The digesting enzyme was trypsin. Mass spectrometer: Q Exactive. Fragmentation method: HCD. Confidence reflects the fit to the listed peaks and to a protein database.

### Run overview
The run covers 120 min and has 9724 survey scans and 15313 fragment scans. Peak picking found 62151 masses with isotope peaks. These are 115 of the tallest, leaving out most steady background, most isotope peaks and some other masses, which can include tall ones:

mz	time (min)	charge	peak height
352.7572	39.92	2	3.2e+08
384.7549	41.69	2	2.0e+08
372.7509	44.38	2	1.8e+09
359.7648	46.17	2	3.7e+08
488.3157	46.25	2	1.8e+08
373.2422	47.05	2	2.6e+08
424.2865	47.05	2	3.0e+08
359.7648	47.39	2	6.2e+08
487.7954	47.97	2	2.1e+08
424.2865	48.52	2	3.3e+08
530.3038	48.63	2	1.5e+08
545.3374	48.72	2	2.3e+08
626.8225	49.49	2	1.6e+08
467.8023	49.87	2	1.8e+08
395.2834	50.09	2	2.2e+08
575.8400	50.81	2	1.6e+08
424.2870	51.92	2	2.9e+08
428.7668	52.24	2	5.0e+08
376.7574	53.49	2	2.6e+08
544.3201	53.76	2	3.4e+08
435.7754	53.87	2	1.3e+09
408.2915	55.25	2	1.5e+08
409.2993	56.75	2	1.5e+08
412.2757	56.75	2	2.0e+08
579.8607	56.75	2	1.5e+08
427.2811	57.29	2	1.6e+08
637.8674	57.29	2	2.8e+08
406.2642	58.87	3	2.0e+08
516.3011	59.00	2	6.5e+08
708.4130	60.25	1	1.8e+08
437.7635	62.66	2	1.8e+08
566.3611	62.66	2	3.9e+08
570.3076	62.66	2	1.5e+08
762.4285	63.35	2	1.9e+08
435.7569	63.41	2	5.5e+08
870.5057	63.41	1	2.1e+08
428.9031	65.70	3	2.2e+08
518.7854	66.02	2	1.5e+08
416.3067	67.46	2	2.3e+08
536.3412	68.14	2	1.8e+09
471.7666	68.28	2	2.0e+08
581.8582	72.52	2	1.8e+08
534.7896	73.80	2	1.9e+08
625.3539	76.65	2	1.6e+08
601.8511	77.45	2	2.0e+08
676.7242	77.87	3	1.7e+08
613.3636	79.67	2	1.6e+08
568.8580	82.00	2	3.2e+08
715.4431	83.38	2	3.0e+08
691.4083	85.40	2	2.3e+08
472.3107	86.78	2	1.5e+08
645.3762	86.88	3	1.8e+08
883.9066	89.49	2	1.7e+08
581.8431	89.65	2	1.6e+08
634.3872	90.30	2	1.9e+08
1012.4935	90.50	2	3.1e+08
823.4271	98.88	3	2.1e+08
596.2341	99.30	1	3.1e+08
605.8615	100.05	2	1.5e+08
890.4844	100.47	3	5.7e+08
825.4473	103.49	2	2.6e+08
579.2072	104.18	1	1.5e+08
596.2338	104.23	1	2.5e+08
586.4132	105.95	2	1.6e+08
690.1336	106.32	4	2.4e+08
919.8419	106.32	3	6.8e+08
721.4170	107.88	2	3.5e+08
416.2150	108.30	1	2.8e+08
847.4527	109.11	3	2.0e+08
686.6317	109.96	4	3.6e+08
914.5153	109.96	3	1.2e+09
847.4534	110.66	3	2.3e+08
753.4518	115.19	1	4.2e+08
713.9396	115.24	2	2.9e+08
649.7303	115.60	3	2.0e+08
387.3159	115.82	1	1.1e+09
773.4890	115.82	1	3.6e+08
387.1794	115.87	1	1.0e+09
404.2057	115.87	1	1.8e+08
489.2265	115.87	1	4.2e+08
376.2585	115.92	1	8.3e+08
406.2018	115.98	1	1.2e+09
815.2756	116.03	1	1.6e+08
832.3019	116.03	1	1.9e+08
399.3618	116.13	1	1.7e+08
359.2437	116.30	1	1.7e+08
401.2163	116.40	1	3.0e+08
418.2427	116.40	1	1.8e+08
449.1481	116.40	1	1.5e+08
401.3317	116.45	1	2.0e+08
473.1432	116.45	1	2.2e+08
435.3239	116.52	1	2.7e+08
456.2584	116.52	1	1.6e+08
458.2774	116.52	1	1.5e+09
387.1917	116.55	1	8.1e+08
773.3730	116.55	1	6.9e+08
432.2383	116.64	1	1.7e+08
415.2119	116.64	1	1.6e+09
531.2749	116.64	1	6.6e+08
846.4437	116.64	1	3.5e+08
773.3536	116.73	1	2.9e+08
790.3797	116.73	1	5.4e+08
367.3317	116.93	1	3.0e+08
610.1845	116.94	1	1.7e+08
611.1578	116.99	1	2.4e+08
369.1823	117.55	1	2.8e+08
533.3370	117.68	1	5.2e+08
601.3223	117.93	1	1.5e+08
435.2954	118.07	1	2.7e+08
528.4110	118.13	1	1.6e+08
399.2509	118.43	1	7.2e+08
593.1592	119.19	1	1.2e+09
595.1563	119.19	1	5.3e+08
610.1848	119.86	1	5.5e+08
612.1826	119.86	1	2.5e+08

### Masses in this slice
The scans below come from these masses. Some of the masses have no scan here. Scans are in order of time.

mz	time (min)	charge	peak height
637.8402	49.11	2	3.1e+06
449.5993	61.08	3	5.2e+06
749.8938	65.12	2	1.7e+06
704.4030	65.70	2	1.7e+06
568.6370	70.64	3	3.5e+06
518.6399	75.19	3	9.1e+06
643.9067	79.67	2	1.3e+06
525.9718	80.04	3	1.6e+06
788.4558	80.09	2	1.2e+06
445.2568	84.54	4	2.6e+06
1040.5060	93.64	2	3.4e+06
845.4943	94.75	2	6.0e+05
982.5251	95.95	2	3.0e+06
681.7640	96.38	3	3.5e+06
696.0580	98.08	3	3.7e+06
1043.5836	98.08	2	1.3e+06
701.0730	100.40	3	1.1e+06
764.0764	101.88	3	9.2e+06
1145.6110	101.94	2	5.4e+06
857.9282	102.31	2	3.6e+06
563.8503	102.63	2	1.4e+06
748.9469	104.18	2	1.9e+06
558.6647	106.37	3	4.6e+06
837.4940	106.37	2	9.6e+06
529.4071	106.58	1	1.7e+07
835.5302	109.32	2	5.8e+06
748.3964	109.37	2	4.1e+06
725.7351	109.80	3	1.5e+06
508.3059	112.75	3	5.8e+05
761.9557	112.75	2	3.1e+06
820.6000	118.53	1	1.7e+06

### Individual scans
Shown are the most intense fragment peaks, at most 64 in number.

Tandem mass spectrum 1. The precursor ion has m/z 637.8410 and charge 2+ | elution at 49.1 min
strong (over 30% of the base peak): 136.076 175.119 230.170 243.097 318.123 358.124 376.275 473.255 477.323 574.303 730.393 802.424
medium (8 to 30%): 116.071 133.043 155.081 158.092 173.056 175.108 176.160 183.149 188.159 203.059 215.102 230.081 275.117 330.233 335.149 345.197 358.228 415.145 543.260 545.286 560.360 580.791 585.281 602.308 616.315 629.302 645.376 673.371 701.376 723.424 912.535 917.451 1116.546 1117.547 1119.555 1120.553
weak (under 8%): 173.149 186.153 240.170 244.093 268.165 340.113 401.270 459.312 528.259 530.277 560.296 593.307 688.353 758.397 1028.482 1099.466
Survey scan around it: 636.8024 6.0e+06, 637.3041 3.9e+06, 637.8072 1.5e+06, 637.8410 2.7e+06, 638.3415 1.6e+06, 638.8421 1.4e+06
Fragment assignments: 133.043 -> immonium C(cam), 158.092 -> y_1-NH3+, 175.119 -> y_1+, 230.170 -> tag ion, 268.165 -> int(IGP), 318.123 -> y_2-NH3+, 330.233 -> a_1+, 335.149 -> y_2+, 358.228 -> b_1+, 473.255 -> b_2+, 528.259 -> y_4-NH3+, 543.260 -> b_3-NH3+, 545.286 -> y_4+, 585.281 -> y_5-NH3+, 602.308 -> y_5+, 645.376 -> a_4+, 673.371 -> b_4+, 730.393 -> b_5+, 802.424 -> y_7+, 917.451 -> y_8+
Possible peptides: {"(+229.16)-QDSIGPIC(+57.02)R": 0.99}

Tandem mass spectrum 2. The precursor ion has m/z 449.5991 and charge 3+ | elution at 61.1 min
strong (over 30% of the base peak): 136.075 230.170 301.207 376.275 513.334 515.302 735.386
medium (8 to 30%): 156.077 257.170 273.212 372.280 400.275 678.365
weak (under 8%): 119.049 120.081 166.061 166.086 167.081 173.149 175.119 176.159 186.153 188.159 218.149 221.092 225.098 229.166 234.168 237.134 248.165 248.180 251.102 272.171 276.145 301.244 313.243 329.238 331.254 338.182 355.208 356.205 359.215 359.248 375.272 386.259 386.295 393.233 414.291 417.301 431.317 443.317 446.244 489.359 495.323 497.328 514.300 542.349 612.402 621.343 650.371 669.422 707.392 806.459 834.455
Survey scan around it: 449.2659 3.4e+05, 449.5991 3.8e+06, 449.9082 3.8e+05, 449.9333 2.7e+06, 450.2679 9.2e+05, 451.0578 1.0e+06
Fragment assignments: 136.075 -> immonium Y, 221.092 -> int(YG), 230.170 -> tag ion, 237.134 -> int(VH), 257.170 -> y_2++, 273.212 -> a_1+, 301.207 -> b_1+, 359.248 -> y_1-NH3+, 372.280 -> a_2+, 376.275 -> y_1+, 400.275 -> b_2+, 495.323 -> y_2-H2O+, 513.334 -> y_2+, 515.302 -> b_3+, 612.402 -> y_3+, 650.371 -> a_4+, 669.422 -> y_4+, 678.365 -> b_4+, 707.392 -> a_5+, 735.386 -> b_5+, 806.459 -> a_6+, 834.455 -> b_6+
Possible peptides: {"(+229.16)-AVDYGVHK(+229.16)": 0.99}

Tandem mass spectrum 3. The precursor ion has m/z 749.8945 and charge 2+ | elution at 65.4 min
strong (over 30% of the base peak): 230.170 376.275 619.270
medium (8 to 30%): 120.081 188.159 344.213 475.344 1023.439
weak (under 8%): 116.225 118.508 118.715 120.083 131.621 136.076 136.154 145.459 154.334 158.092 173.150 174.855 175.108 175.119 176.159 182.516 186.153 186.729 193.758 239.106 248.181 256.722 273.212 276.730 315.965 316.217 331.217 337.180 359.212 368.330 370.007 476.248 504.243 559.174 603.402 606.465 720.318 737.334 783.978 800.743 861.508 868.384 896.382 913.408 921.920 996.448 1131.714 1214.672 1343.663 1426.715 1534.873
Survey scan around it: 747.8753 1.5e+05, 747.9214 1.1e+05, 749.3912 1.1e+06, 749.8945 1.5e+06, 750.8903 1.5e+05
Fragment assignments: 120.081 -> immonium F, 230.170 -> tag ion, 316.217 -> a_1+, 344.213 -> b_1+, 376.275 -> y_1+, 475.344 -> y_2+, 476.248 -> a_2+, 504.243 -> b_2+, 603.402 -> y_3+, 619.270 -> b_3+, 861.508 -> y_5-H2O+, 1023.439 -> b_6+
Possible peptides: {"(+229.16)-NC(+57.02)DEFQVK(+229.16) with an M+1 precursor": 0.99}

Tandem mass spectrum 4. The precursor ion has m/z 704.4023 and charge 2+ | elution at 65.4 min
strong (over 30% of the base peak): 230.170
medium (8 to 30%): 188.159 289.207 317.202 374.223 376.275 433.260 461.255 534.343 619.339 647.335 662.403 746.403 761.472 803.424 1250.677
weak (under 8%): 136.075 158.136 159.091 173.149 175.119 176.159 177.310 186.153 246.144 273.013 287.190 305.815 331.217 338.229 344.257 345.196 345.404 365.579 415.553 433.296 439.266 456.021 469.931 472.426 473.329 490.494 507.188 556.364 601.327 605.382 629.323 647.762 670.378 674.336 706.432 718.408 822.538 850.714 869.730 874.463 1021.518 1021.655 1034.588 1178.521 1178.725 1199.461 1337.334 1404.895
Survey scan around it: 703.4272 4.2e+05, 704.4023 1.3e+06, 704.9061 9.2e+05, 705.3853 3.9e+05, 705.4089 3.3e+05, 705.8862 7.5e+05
Fragment assignments: 159.091 -> immonium W, 230.170 -> tag ion, 289.207 -> a_1+, 317.202 -> b_1+, 374.223 -> b_2+, 376.275 -> y_1+, 433.260 -> a_3+, 433.296 -> y_2+, 461.255 -> b_3+, 534.343 -> y_3+, 605.382 -> y_4+, 619.339 -> a_4+, 629.323 -> b_4-H2O+, 647.335 -> b_4+, 662.403 -> y_5+, 718.408 -> a_5+, 746.403 -> b_5+, 761.472 -> y_6+, 803.424 -> b_6+, 874.463 -> b_7+, 1034.588 -> y_8+
Possible peptides: {"(+229.16)-SGSWVGATGK(+229.16)": 0.99}

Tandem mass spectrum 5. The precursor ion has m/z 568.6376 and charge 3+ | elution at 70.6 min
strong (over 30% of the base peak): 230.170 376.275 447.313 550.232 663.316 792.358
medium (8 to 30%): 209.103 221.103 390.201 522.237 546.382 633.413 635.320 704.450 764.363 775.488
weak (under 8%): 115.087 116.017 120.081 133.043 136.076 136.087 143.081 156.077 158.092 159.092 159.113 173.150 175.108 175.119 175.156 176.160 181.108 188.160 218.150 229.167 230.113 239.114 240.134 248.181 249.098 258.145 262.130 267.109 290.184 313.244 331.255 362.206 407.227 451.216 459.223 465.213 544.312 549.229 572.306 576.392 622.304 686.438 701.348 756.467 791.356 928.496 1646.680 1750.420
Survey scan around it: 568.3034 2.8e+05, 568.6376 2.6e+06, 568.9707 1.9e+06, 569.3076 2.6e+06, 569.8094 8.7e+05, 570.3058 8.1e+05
Fragment assignments: 115.087 -> int(AA-CO), 133.043 -> immonium C(cam), 143.081 -> int(AA), 181.108 -> int(HA-CO), 209.103 -> int(HA), 230.113 -> int(AAS), 230.170 -> tag ion, 239.114 -> int(EH-CO), 240.134 -> int(ASV-H2O), 249.098 -> int(EH-H2O), 258.145 -> int(ASV), 267.109 -> int(EH), 362.206 -> a_1+, 376.275 -> y_1+, 390.201 -> b_1+, 447.313 -> y_2+, 465.213 -> b_5++, 522.237 -> a_2+, 546.382 -> y_3+, 550.232 -> b_2+, 633.413 -> y_4+, 635.320 -> a_3+, 663.316 -> b_3+, 686.438 -> y_5-H2O+, 704.450 -> y_5+, 764.363 -> a_4+, 775.488 -> y_6+, 792.358 -> b_4+
Possible peptides: {"(+229.16)-C(+57.02)C(+57.02)LEHAASVAK(+229.16)": 0.99}

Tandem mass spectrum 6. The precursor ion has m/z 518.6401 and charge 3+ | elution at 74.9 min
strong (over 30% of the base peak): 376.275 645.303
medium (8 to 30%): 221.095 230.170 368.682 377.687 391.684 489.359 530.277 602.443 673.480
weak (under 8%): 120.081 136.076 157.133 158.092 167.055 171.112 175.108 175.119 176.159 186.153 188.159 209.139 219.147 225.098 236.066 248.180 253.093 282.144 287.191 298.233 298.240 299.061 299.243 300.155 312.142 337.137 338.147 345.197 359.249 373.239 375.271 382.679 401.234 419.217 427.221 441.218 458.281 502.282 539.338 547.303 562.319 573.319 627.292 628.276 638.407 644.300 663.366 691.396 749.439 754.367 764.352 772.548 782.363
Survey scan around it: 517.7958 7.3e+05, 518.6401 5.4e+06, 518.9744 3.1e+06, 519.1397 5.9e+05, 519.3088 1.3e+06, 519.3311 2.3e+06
Fragment assignments: 171.112 -> int(VA), 225.098 -> int(DH-CO), 230.170 -> tag ion, 253.093 -> int(DH), 287.191 -> b_1+, 359.249 -> y_1-NH3+, 373.239 -> a_2+, 376.275 -> y_1+, 382.679 -> b_5-H2O++, 391.684 -> b_5++, 401.234 -> b_2+, 441.218 -> b_6++, 489.359 -> y_2+, 502.282 -> a_3+, 530.277 -> b_3+, 602.443 -> y_3+, 627.292 -> b_4-H2O+, 628.276 -> b_4-NH3+, 645.303 -> b_4+, 673.480 -> y_4+, 754.367 -> a_5+, 764.352 -> b_5-H2O+, 772.548 -> y_5+, 782.363 -> b_5+
Possible peptides: {"(+229.16)-GNEDHVAIIK(+229.16)": 0.99}

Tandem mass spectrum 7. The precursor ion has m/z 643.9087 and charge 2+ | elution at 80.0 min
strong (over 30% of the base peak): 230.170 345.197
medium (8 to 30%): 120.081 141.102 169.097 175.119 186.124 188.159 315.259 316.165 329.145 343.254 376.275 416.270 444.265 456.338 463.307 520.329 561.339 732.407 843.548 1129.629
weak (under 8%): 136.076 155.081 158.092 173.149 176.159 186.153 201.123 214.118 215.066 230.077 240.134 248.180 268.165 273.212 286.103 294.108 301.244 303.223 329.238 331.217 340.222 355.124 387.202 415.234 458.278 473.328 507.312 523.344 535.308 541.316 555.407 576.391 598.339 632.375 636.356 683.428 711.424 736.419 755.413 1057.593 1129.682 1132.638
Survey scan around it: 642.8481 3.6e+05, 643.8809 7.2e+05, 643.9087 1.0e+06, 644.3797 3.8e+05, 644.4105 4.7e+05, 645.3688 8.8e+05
Fragment assignments: 230.170 -> tag ion, 268.165 -> int(PGL), 345.197 -> b_1+, 376.275 -> y_1+, 416.270 -> a_2+, 444.265 -> b_2+, 463.307 -> y_2+, 541.316 -> b_3+, 576.391 -> y_3+, 598.339 -> b_4+, 683.428 -> a_5+, 711.424 -> b_5+, 843.548 -> y_6+
Possible peptides: {"(+229.16)-DVPGLISK(+229.16)": 0.90}

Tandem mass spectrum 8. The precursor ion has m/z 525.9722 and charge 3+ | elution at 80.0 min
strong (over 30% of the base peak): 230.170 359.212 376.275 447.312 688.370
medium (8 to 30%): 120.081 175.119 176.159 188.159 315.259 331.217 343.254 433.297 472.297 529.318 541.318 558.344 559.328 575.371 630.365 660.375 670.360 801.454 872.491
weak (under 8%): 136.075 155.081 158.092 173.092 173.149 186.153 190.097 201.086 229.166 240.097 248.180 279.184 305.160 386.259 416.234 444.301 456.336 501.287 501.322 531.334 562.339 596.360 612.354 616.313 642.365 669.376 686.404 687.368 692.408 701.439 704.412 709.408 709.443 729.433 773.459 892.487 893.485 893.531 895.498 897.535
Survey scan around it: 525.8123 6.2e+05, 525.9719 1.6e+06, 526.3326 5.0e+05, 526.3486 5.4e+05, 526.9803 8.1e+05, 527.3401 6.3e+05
Fragment assignments: 173.092 -> int(AE-CO), 201.086 -> int(AE), 230.170 -> tag ion, 331.217 -> a_1+, 359.212 -> b_1+, 376.275 -> y_1+, 444.301 -> a_2+, 447.312 -> y_2+, 472.297 -> b_2+, 531.334 -> a_3+, 541.318 -> b_3-H2O+, 558.344 -> y_3-NH3+, 559.328 -> b_3+, 575.371 -> y_3+, 660.375 -> a_4+, 670.360 -> b_4-H2O+, 686.404 -> y_4-H2O+, 688.370 -> b_4+, 704.412 -> y_4+, 773.459 -> a_5+, 801.454 -> b_5+, 872.491 -> b_6+
Possible peptides: {"(+229.16)-ELSEIAEQAK(+229.16)": 0.99}

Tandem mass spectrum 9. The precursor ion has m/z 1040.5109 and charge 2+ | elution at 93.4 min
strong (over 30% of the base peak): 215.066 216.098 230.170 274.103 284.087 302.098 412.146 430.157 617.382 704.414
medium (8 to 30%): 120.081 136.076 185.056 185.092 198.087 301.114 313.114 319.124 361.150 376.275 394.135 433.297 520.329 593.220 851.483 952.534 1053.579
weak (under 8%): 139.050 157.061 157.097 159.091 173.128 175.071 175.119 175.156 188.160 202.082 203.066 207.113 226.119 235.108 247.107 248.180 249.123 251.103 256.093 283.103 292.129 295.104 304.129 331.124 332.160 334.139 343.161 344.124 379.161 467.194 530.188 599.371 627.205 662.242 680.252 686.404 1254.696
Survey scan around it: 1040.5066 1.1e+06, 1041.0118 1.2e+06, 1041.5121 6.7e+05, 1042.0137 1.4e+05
Fragment assignments: 120.081 -> immonium F, 136.076 -> immonium Y, 157.097 -> int(SP-CO), 175.071 -> int(DS-CO), 185.056 -> int(DS-H2O), 185.092 -> int(SP), 198.087 -> int(SQ-H2O), 203.066 -> int(DS), 207.113 -> int(SF-CO), 215.066 -> b_2+, 216.098 -> int(SQ), 230.170 -> tag ion, 235.108 -> int(SF), 249.123 -> int(TF), 251.103 -> int(YS), 274.103 -> a_3+, 284.087 -> b_3-H2O+, 292.129 -> int(QY), 302.098 -> b_3+, 313.114 -> int(DSQ-H2O), 331.124 -> int(DSQ), 332.160 -> int(FSP), 361.150 -> int(SQY-H2O), 376.275 -> y_1+, 379.161 -> int(SQY), 412.146 -> b_4-H2O+, 430.157 -> b_4+, 433.297 -> y_2+, 520.329 -> y_3+, 593.220 -> b_5+, 599.371 -> y_4-H2O+, 617.382 -> y_4+, 662.242 -> b_6-H2O+, 680.252 -> b_6+, 686.404 -> y_5-H2O+, 704.414 -> y_5+, 851.483 -> y_6+, 952.534 -> y_7+, 1053.579 -> y_8+
Possible peptides: {"(+42.01)-GDSQYSFSLTTFSPSGK(+229.16)": 0.99}

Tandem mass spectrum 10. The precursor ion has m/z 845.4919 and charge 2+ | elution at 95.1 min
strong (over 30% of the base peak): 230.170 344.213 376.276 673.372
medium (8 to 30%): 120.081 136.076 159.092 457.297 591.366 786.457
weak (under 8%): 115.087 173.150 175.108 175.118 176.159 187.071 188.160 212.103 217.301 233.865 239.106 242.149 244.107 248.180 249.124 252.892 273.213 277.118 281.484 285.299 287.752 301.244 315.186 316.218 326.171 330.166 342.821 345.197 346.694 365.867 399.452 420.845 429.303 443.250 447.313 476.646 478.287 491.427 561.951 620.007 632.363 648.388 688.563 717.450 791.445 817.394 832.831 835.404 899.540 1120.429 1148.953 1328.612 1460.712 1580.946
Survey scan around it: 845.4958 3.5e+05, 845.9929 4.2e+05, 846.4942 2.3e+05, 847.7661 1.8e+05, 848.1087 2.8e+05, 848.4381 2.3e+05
Fragment assignments: 230.170 -> tag ion, 316.218 -> a_1+, 330.166 -> int(ISE), 344.213 -> b_1+, 376.276 -> y_1+, 429.303 -> a_2+, 443.250 -> int(ISEL), 447.313 -> y_2+, 457.297 -> b_2+, 591.366 -> y_4+, 673.372 -> b_4+, 786.457 -> b_5+, 791.445 -> y_6+, 899.540 -> b_6+
Possible peptides: {"(+229.16)-NISELIAEGSAK(+229.16)": 0.99}

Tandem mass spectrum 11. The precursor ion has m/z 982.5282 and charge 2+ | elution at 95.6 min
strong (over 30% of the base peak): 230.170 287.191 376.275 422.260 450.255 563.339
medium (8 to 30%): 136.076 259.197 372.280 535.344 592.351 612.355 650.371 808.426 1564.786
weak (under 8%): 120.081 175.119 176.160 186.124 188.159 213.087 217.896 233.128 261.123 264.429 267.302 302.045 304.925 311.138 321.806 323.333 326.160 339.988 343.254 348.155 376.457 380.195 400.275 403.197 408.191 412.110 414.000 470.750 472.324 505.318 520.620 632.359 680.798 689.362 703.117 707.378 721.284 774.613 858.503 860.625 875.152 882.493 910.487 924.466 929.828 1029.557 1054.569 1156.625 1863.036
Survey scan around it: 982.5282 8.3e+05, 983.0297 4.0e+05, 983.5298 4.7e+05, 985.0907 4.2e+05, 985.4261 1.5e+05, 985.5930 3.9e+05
Fragment assignments: 120.081 -> immonium F, 136.076 -> immonium Y, 230.170 -> tag ion, 233.128 -> int(PY-CO), 259.197 -> a_1+, 261.123 -> int(PY), 287.191 -> b_1+, 311.138 -> int(YF), 348.155 -> int(SPY), 376.275 -> y_1+, 408.191 -> int(PYF), 422.260 -> a_2+, 450.255 -> b_2+, 505.318 -> y_2+, 535.344 -> a_3+, 563.339 -> b_3+, 592.351 -> y_3+, 632.359 -> b_4-H2O+, 650.371 -> b_4+, 689.362 -> y_4-H2O+, 707.378 -> y_4+, 808.426 -> y_5+, 882.493 -> a_6+, 910.487 -> b_6+, 1054.569 -> y_7+, 1156.625 -> b_8+
Possible peptides: {"(+229.16)-GYISPYFVTDSEK(+229.16)": 0.99}

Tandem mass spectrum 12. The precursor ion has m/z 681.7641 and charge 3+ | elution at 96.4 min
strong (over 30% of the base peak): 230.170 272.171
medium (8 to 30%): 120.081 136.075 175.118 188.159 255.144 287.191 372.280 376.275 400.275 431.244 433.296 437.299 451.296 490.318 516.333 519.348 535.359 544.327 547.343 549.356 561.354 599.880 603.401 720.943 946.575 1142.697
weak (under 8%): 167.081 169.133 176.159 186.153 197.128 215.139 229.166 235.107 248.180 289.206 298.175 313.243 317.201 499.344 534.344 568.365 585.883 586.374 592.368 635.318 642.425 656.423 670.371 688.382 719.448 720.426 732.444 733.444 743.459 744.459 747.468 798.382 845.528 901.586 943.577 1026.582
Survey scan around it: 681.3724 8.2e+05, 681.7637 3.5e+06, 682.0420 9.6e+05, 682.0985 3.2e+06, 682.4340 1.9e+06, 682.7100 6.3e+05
Fragment assignments: 230.170 -> tag ion, 289.206 -> a_1+, 298.175 -> int(PVT), 317.201 -> b_1+, 376.275 -> y_1+, 431.244 -> b_2+, 433.296 -> y_2+, 451.296 -> b_4++, 490.318 -> y_3+, 516.333 -> a_3+, 544.327 -> b_3+, 549.356 -> b_6++, 586.374 -> y_4-NH3+, 599.880 -> b_7++, 603.401 -> y_4+, 656.423 -> b_8++, 720.943 -> b_9++, 732.444 -> y_5+, 845.528 -> y_6+, 901.586 -> b_4+, 946.575 -> y_7+, 1142.697 -> y_9+
Possible peptides: {"(+229.16)-SNLK(+229.16)PVTLELGGK(+229.16)": 0.99}

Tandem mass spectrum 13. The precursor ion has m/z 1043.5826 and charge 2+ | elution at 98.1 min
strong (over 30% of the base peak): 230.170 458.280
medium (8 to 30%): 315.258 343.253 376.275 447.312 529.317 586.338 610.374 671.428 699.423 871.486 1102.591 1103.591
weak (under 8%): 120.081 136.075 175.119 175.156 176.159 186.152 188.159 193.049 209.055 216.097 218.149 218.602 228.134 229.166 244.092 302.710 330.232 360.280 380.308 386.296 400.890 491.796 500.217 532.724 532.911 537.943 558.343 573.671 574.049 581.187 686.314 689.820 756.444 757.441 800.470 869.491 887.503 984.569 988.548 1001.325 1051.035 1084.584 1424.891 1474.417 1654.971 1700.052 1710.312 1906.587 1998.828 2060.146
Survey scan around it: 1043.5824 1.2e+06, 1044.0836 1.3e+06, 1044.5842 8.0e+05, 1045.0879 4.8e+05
Fragment assignments: 120.081 -> immonium F, 136.075 -> immonium Y, 216.097 -> int(TN), 228.134 -> int(NI), 230.170 -> tag ion, 244.092 -> int(DAG), 315.258 -> a_1+, 343.253 -> b_1+, 376.275 -> y_1+, 447.312 -> y_2+, 458.280 -> b_2+, 529.317 -> b_3+, 558.343 -> a_4+, 586.338 -> b_4+, 610.374 -> y_3+, 671.428 -> a_5+, 699.423 -> b_5+, 757.441 -> y_4+, 800.470 -> b_6+, 869.491 -> b_7-H2O+, 871.486 -> y_5+, 887.503 -> b_7+, 984.569 -> y_6+, 988.548 -> b_8+, 1084.584 -> b_9-H2O+, 1102.591 -> b_9+, 1103.591 -> b_9+ isotope
Possible peptides: {"(+229.16)-IDAGLTSTNINFYAK(+229.16)": 0.99}

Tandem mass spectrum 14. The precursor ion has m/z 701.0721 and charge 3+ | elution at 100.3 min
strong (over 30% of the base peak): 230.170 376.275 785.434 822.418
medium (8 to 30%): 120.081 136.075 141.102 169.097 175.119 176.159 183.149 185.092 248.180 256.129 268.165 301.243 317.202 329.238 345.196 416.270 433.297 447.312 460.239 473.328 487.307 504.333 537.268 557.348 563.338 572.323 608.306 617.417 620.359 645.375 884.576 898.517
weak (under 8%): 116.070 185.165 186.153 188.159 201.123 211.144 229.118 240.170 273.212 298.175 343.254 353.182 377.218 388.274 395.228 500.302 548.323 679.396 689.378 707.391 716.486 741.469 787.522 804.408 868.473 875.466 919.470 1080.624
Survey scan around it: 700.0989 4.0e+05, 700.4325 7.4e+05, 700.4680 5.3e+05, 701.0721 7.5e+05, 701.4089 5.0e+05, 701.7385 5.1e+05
Fragment assignments: 230.170 -> tag ion, 256.129 -> int(GTP), 301.243 -> a_1+, 329.238 -> b_1+, 376.275 -> y_1+, 416.270 -> y_2-NH3+, 433.297 -> y_2+, 500.302 -> b_3+, 548.323 -> y_3+, 645.375 -> y_4+, 707.391 -> y_12-H2O++, 785.434 -> b_6+, 898.517 -> b_7+, 1080.624 -> b_9-H2O+
Possible peptides: {"(+229.16)-VGNLGDIISVTGTPDGK(+229.16)": 0.80}

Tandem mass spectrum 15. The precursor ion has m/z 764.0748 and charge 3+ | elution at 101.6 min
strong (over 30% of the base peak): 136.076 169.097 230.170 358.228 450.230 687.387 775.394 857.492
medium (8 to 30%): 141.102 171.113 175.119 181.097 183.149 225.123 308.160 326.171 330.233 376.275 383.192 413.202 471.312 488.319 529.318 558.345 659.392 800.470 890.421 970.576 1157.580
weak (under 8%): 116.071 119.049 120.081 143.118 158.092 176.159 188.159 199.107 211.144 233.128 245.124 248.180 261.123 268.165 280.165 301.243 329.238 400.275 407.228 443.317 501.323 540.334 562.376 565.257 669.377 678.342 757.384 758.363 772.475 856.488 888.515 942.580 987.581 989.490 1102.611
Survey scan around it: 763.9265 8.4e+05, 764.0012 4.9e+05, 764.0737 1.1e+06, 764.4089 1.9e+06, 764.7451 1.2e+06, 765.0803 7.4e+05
Fragment assignments: 136.076 -> immonium Y, 141.102 -> int(PA-CO), 143.118 -> int(LG-CO), 158.092 -> y_1-NH3+, 169.097 -> int(PA), 171.113 -> int(LG), 175.119 -> y_1+, 183.149 -> int(PL-CO), 211.144 -> int(PL), 230.170 -> tag ion, 233.128 -> int(YP-CO), 245.124 -> y_2-NH3+, 261.123 -> int(YP), 268.165 -> int(PAV), 326.171 -> int(DPL), 330.233 -> a_1+, 358.228 -> b_1+, 383.192 -> int(PAVD), 413.202 -> int(PLDS), 443.317 -> a_2+, 450.230 -> y_4+, 471.312 -> b_2+, 540.334 -> b_3-H2O+, 558.345 -> b_3+, 565.257 -> y_5+, 659.392 -> a_4+, 669.377 -> b_4-H2O+, 678.342 -> y_6+, 687.387 -> b_4+, 757.384 -> y_7-H2O+, 758.363 -> y_7-NH3+, 772.475 -> a_5+, 775.394 -> y_7+, 800.470 -> b_5+, 857.492 -> b_6+, 890.421 -> y_8+, 942.580 -> a_7+, 970.576 -> b_7+, 989.490 -> y_9+, 1157.580 -> y_11+
Possible peptides: {"(+229.16)-QISELGIYPAVDPLDSTSR": 0.99}

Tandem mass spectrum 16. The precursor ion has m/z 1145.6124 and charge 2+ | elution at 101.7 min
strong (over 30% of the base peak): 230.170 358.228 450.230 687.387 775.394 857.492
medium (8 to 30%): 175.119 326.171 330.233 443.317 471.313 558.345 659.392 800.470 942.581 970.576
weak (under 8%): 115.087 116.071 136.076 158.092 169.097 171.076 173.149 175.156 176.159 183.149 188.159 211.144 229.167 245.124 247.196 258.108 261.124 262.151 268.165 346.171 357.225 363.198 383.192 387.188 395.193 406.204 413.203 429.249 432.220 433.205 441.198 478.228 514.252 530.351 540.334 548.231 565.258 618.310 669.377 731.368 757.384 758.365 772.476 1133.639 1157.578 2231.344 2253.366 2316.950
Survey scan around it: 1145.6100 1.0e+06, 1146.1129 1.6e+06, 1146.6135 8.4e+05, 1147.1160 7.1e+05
Same neutral mass as scan 15, in a different charge state and at about the same time. The peaks in common include scan 15's b_5+, b_6+, b_7+, y_1+, y_4+, y_5+, y_7+ and y_11+.
Fragment assignments: 136.076 -> immonium Y, 158.092 -> y_1-NH3+, 169.097 -> int(PA), 175.119 -> y_1+, 183.149 -> int(PL-CO), 211.144 -> int(PL), 230.170 -> tag ion, 245.124 -> y_2-NH3+, 261.124 -> int(YP), 262.151 -> y_2+, 268.165 -> int(PAV), 326.171 -> int(DPL), 330.233 -> a_1+, 346.171 -> y_3-NH3+, 358.228 -> b_1+, 363.198 -> y_3+, 383.192 -> int(PAVD), 387.188 -> int(SELG), 413.203 -> int(PLDS), 432.220 -> y_4-H2O+, 433.205 -> y_4-NH3+, 441.198 -> int(DPLD), 443.317 -> a_2+, 450.230 -> y_4+, 471.313 -> b_2+, 514.252 -> int(PLDST), 530.351 -> a_3+, 540.334 -> b_3-H2O+, 548.231 -> y_5-NH3+, 558.345 -> b_3+, 565.258 -> y_5+, 659.392 -> a_4+, 669.377 -> b_4-H2O+, 687.387 -> b_4+, 757.384 -> y_7-H2O+, 758.365 -> y_7-NH3+, 772.476 -> a_5+, 775.394 -> y_7+, 800.470 -> b_5+, 857.492 -> b_6+, 942.581 -> a_7+, 970.576 -> b_7+, 1133.639 -> b_8+, 1157.578 -> y_11+
Possible peptides: {"(+229.16)-QISELGIYPAVDPLDSTSR": 0.99}

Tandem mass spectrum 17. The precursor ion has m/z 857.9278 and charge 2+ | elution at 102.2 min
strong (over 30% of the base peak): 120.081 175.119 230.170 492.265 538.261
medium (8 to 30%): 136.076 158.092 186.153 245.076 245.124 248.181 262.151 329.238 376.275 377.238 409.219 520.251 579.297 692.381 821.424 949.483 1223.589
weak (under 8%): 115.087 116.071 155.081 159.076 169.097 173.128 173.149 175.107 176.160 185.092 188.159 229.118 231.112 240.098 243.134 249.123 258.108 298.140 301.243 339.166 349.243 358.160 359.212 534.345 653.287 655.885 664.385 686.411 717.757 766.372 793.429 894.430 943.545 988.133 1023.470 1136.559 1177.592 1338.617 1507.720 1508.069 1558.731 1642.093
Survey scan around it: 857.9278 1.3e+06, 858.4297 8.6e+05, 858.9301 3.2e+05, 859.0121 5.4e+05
Fragment assignments: 120.081 -> immonium F, 158.092 -> y_1-NH3+, 175.119 -> y_1+, 229.118 -> int(LD), 230.170 -> tag ion, 240.098 -> int(EQ-H2O), 243.134 -> int(LE), 245.076 -> int(DE), 245.124 -> y_2-NH3+, 258.108 -> int(EQ), 262.151 -> y_2+, 349.243 -> a_1+, 358.160 -> int(LDE), 377.238 -> b_1+, 409.219 -> y_3+, 492.265 -> b_2+, 520.251 -> y_4-H2O+, 538.261 -> y_4+, 579.297 -> b_3+, 653.287 -> y_5+, 664.385 -> a_4+, 692.381 -> b_4+, 766.372 -> y_6+, 793.429 -> a_5+, 821.424 -> b_5+, 894.430 -> y_7+, 949.483 -> b_6+, 1023.470 -> y_8+, 1136.559 -> y_9+, 1177.592 -> b_8+, 1223.589 -> y_10+, 1338.617 -> y_11+
Possible peptides: {"(+229.16)-FDSLEQLDEFSR": 0.99}

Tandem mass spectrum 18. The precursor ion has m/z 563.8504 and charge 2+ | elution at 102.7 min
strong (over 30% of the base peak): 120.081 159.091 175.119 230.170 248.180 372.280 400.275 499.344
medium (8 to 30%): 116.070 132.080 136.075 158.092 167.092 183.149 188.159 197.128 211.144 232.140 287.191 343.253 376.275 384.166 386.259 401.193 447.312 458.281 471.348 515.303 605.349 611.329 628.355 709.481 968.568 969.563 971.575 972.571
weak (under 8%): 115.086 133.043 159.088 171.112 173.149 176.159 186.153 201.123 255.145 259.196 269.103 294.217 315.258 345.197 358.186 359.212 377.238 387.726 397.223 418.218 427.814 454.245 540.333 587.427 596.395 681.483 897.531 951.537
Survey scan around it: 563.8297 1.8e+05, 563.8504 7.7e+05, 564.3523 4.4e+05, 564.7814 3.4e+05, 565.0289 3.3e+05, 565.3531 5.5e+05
Fragment assignments: 158.092 -> y_1-NH3+, 159.091 -> immonium W, 175.119 -> y_1+, 183.149 -> int(PL-CO), 197.128 -> int(VP), 211.144 -> int(PL), 230.170 -> tag ion, 232.140 -> y_2+, 259.196 -> a_1+, 287.191 -> b_1+, 372.280 -> a_2+, 397.223 -> int(PLW), 400.275 -> b_2+, 401.193 -> y_3-NH3+, 418.218 -> y_3+, 454.245 -> int(PLWG), 471.348 -> a_3+, 499.344 -> b_3+, 596.395 -> b_4+, 611.329 -> y_5-NH3+, 628.355 -> y_5+, 681.483 -> a_5+, 709.481 -> b_5+
Possible peptides: {"(+229.16)-GIVPLWGR": 0.50, "(+229.16)-GLVPLWGR": 0.50}
I/L variants: identical fragment masses.

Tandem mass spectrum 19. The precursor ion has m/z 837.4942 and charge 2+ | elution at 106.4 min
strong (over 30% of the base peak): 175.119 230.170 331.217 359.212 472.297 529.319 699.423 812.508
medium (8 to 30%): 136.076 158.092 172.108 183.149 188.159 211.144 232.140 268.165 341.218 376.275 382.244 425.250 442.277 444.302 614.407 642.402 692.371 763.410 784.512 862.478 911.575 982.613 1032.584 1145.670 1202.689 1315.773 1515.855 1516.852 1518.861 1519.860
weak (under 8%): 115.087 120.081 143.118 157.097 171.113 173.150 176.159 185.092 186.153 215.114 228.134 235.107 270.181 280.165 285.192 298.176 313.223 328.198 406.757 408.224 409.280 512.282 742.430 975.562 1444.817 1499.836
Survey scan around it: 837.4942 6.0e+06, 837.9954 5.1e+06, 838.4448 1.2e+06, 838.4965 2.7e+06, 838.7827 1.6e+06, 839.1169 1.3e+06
Fragment assignments: 136.076 -> immonium Y, 143.118 -> int(LG-CO), 157.097 -> int(SP-CO), 158.092 -> y_1-NH3+, 171.113 -> int(LG), 175.119 -> y_1+, 183.149 -> int(PL-CO), 185.092 -> int(SP), 211.144 -> int(PL), 215.114 -> y_2-NH3+, 228.134 -> int(GIG), 230.170 -> tag ion, 232.140 -> y_2+, 235.107 -> int(AY), 268.165 -> int(PLG), 270.181 -> int(GIV), 280.165 -> int(SPL-H2O), 298.176 -> int(SPL), 328.198 -> y_3-NH3+, 331.217 -> a_1+, 341.218 -> int(LGIG), 359.212 -> b_1+, 425.250 -> y_4-NH3+, 442.277 -> y_4+, 444.302 -> a_2+, 472.297 -> b_2+, 512.282 -> y_5-NH3+, 529.319 -> b_3+, 614.407 -> a_4+, 642.402 -> b_4+, 692.371 -> y_6+, 699.423 -> b_5+, 763.410 -> y_7+, 784.512 -> a_6+, 812.508 -> b_6+, 862.478 -> y_8+, 911.575 -> b_7+, 975.562 -> y_9+, 982.613 -> b_8+, 1032.584 -> y_10+, 1145.670 -> b_9+, 1202.689 -> y_12+, 1315.773 -> y_13+
Possible peptides: {"(+229.16)-ELGIGIVAYSPLGR": 0.99}

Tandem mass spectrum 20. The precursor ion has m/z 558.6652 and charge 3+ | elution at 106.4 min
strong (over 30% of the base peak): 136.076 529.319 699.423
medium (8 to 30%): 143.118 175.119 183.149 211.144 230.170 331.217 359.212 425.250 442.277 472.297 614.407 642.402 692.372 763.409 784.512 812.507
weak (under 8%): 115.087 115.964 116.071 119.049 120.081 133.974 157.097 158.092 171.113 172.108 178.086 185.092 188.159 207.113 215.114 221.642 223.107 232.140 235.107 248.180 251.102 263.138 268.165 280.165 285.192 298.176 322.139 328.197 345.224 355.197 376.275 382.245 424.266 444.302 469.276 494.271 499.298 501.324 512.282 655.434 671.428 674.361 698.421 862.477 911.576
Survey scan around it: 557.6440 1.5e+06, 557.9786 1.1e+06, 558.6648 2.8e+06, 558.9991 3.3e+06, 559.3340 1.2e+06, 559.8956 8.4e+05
Same neutral mass as scan 19, at another charge and at about the same time. The peaks in common include that scan's b_6+, b_7+, y_1+, y_2+, y_4+, y_6+, y_7+ and y_8+.
Fragment assignments: 136.076 -> immonium Y, 143.118 -> int(LG-CO), 157.097 -> int(SP-CO), 158.092 -> y_1-NH3+, 171.113 -> int(LG), 175.119 -> y_1+, 183.149 -> int(PL-CO), 185.092 -> int(SP), 207.113 -> int(AY-CO), 211.144 -> int(PL), 215.114 -> y_2-NH3+, 221.642 -> y_4++, 223.107 -> int(YS-CO), 230.170 -> tag ion, 232.140 -> y_2+, 235.107 -> int(AY), 251.102 -> int(YS), 268.165 -> int(PLG), 280.165 -> int(SPL-H2O), 298.176 -> int(SPL), 322.139 -> int(AYS), 328.197 -> y_3-NH3+, 331.217 -> a_1+, 345.224 -> y_3+, 355.197 -> int(SPLG), 359.212 -> b_1+, 424.266 -> y_4-H2O+, 425.250 -> y_4-NH3+, 442.277 -> y_4+, 444.302 -> a_2+, 472.297 -> b_2+, 501.324 -> a_3+, 512.282 -> y_5-NH3+, 529.319 -> b_3+, 614.407 -> a_4+, 642.402 -> b_4+, 671.428 -> a_5+, 674.361 -> y_6-H2O+, 692.372 -> y_6+, 699.423 -> b_5+, 763.409 -> y_7+, 784.512 -> a_6+, 812.507 -> b_6+, 862.477 -> y_8+, 911.576 -> b_7+
Possible peptides: {"(+229.16)-ELGIGIVAYSPLGR": 0.99}

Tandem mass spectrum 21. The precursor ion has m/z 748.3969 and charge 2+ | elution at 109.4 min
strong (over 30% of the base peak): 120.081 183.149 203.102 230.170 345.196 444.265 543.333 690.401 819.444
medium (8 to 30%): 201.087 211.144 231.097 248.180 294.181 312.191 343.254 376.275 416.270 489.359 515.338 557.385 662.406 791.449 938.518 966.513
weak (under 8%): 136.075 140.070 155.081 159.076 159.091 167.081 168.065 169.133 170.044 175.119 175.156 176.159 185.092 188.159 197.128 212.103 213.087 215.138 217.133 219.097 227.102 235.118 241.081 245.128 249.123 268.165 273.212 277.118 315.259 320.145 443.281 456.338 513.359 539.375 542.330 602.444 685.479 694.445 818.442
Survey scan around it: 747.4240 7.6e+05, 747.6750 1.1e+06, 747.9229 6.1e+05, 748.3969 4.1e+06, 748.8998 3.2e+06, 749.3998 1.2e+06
Fragment assignments: 120.081 -> immonium F, 183.149 -> int(PI-CO), 197.128 -> int(IT-H2O), 201.087 -> y_2-H2O+, 203.102 -> int(TE-CO), 211.144 -> int(PI), 213.087 -> int(TE-H2O), 215.138 -> int(IT), 217.133 -> int(FP-CO), 219.097 -> y_2+, 230.170 -> tag ion, 231.097 -> int(TE), 245.128 -> int(FP), 249.123 -> int(FE-CO), 277.118 -> int(FE), 294.181 -> int(PIT-H2O), 312.191 -> int(PIT), 320.145 -> y_3+, 345.196 -> b_1+, 416.270 -> a_2+, 444.265 -> b_2+, 515.338 -> a_3+, 543.333 -> b_3+, 662.406 -> a_4+, 690.401 -> b_4+, 791.449 -> a_5+, 819.444 -> b_5+, 938.518 -> a_6+, 966.513 -> b_6+
Possible peptides: {"(+229.16)-DVVFEFPITEA": 0.85}

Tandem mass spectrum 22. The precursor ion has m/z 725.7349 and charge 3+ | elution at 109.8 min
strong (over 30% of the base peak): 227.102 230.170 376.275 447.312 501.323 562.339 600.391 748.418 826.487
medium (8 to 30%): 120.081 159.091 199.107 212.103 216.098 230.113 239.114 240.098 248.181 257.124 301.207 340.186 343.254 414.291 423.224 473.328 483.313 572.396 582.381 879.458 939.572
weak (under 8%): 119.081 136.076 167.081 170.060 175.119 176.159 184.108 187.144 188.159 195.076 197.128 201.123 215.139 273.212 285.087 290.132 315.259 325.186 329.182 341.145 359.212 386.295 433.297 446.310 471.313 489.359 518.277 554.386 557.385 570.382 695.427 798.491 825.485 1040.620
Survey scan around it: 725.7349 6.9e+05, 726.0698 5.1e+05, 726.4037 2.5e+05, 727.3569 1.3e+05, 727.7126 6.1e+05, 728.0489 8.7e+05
Fragment assignments: 159.091 -> immonium W, 187.144 -> int(LT-CO), 197.128 -> int(VP), 199.107 -> int(PE-CO), 201.123 -> int(LS), 212.103 -> int(TQ-H2O), 215.139 -> int(LT), 227.102 -> int(PE), 230.113 -> int(TQ), 230.170 -> tag ion, 257.124 -> int(QQ), 273.212 -> a_1+, 301.207 -> b_1+, 340.186 -> int(PEL), 376.275 -> y_1+, 386.295 -> a_2+, 414.291 -> b_2+, 447.312 -> y_2+, 473.328 -> a_3+, 483.313 -> b_3-H2O+, 501.323 -> b_3+, 562.339 -> y_3+, 572.396 -> a_4+, 582.381 -> b_4-H2O+, 600.391 -> b_4+, 748.418 -> y_4+, 798.491 -> a_6+, 826.487 -> b_6+, 879.458 -> y_5+, 939.572 -> b_7+, 1040.620 -> b_8+
Possible peptides: {"(+229.16)-ALSVPELTQQMWDAK(+229.16)": 0.99}

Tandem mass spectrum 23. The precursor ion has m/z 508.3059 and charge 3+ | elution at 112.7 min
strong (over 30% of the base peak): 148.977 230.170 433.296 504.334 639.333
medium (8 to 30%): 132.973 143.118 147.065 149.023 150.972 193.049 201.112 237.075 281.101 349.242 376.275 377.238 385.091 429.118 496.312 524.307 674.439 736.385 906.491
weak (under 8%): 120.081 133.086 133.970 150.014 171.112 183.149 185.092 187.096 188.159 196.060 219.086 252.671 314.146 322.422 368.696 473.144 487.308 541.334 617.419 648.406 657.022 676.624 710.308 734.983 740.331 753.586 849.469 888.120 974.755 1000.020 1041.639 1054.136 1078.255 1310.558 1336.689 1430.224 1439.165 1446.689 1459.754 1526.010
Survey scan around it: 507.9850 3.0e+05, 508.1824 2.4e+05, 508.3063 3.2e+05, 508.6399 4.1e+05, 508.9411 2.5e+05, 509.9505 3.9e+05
Fragment assignments: 120.081 -> immonium F, 143.118 -> int(LG-CO), 171.112 -> int(LG), 230.170 -> tag ion, 252.671 -> y_3++, 349.242 -> a_1+, 376.275 -> y_1+, 377.238 -> b_1+, 433.296 -> y_2+, 487.308 -> y_3-NH3+, 496.312 -> a_2+, 504.334 -> y_3+, 524.307 -> b_2+, 617.419 -> y_4+, 639.333 -> b_3+, 674.439 -> y_5+, 736.385 -> b_4+, 849.469 -> b_5+, 906.491 -> b_6+
Possible peptides: {"(+229.16)-FFDPLGLAGK(+229.16)": 0.99}

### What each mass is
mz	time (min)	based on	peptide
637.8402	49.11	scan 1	(+229.16)-QDSIGPIC(+57.02)R
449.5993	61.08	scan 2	(+229.16)-AVDYGVHK(+229.16)
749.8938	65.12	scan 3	(+229.16)-NC(+57.02)DEFQVK(+229.16) with an M+1 precursor
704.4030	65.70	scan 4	(+229.16)-SGSWVGATGK(+229.16)
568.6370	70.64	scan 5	(+229.16)-C(+57.02)C(+57.02)LEHAASVAK(+229.16)
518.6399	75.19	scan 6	(+229.16)-GNEDHVAIIK(+229.16)
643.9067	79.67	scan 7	(+229.16)-DVPGLISK(+229.16)
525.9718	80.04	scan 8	(+229.16)-ELSEIAEQAK(+229.16)
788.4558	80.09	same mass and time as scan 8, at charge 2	(+229.16)-ELSEIAEQAK(+229.16)
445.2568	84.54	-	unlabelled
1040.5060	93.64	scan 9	(+42.01)-GDSQYSFSLTTFSPSGK(+229.16)
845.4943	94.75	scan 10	(+229.16)-NISELIAEGSAK(+229.16)
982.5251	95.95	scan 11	(+229.16)-GYISPYFVTDSEK(+229.16)
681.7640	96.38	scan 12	(+229.16)-SNLK(+229.16)PVTLELGGK(+229.16)
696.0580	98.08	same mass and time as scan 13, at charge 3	(+229.16)-IDAGLTSTNINFYAK(+229.16)
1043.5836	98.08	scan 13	(+229.16)-IDAGLTSTNINFYAK(+229.16)
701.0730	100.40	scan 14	(+229.16)-VGNLGDIISVTGTPDGK(+229.16) (uncertain)
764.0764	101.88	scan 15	(+229.16)-QISELGIYPAVDPLDSTSR
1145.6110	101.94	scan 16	(+229.16)-QISELGIYPAVDPLDSTSR
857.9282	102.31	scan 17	(+229.16)-FDSLEQLDEFSR
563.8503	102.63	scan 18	(+229.16)-GIVPLWGR (I or L uncertain)
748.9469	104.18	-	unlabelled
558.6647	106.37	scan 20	(+229.16)-ELGIGIVAYSPLGR
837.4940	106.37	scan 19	(+229.16)-ELGIGIVAYSPLGR
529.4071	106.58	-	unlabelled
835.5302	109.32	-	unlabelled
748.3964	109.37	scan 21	(+229.16)-DVVFEFPITEA
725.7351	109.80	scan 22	(+229.16)-ALSVPELTQQMWDAK(+229.16)
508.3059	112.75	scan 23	(+229.16)-FFDPLGLAGK(+229.16)
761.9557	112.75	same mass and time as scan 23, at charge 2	(+229.16)-FFDPLGLAGK(+229.16)
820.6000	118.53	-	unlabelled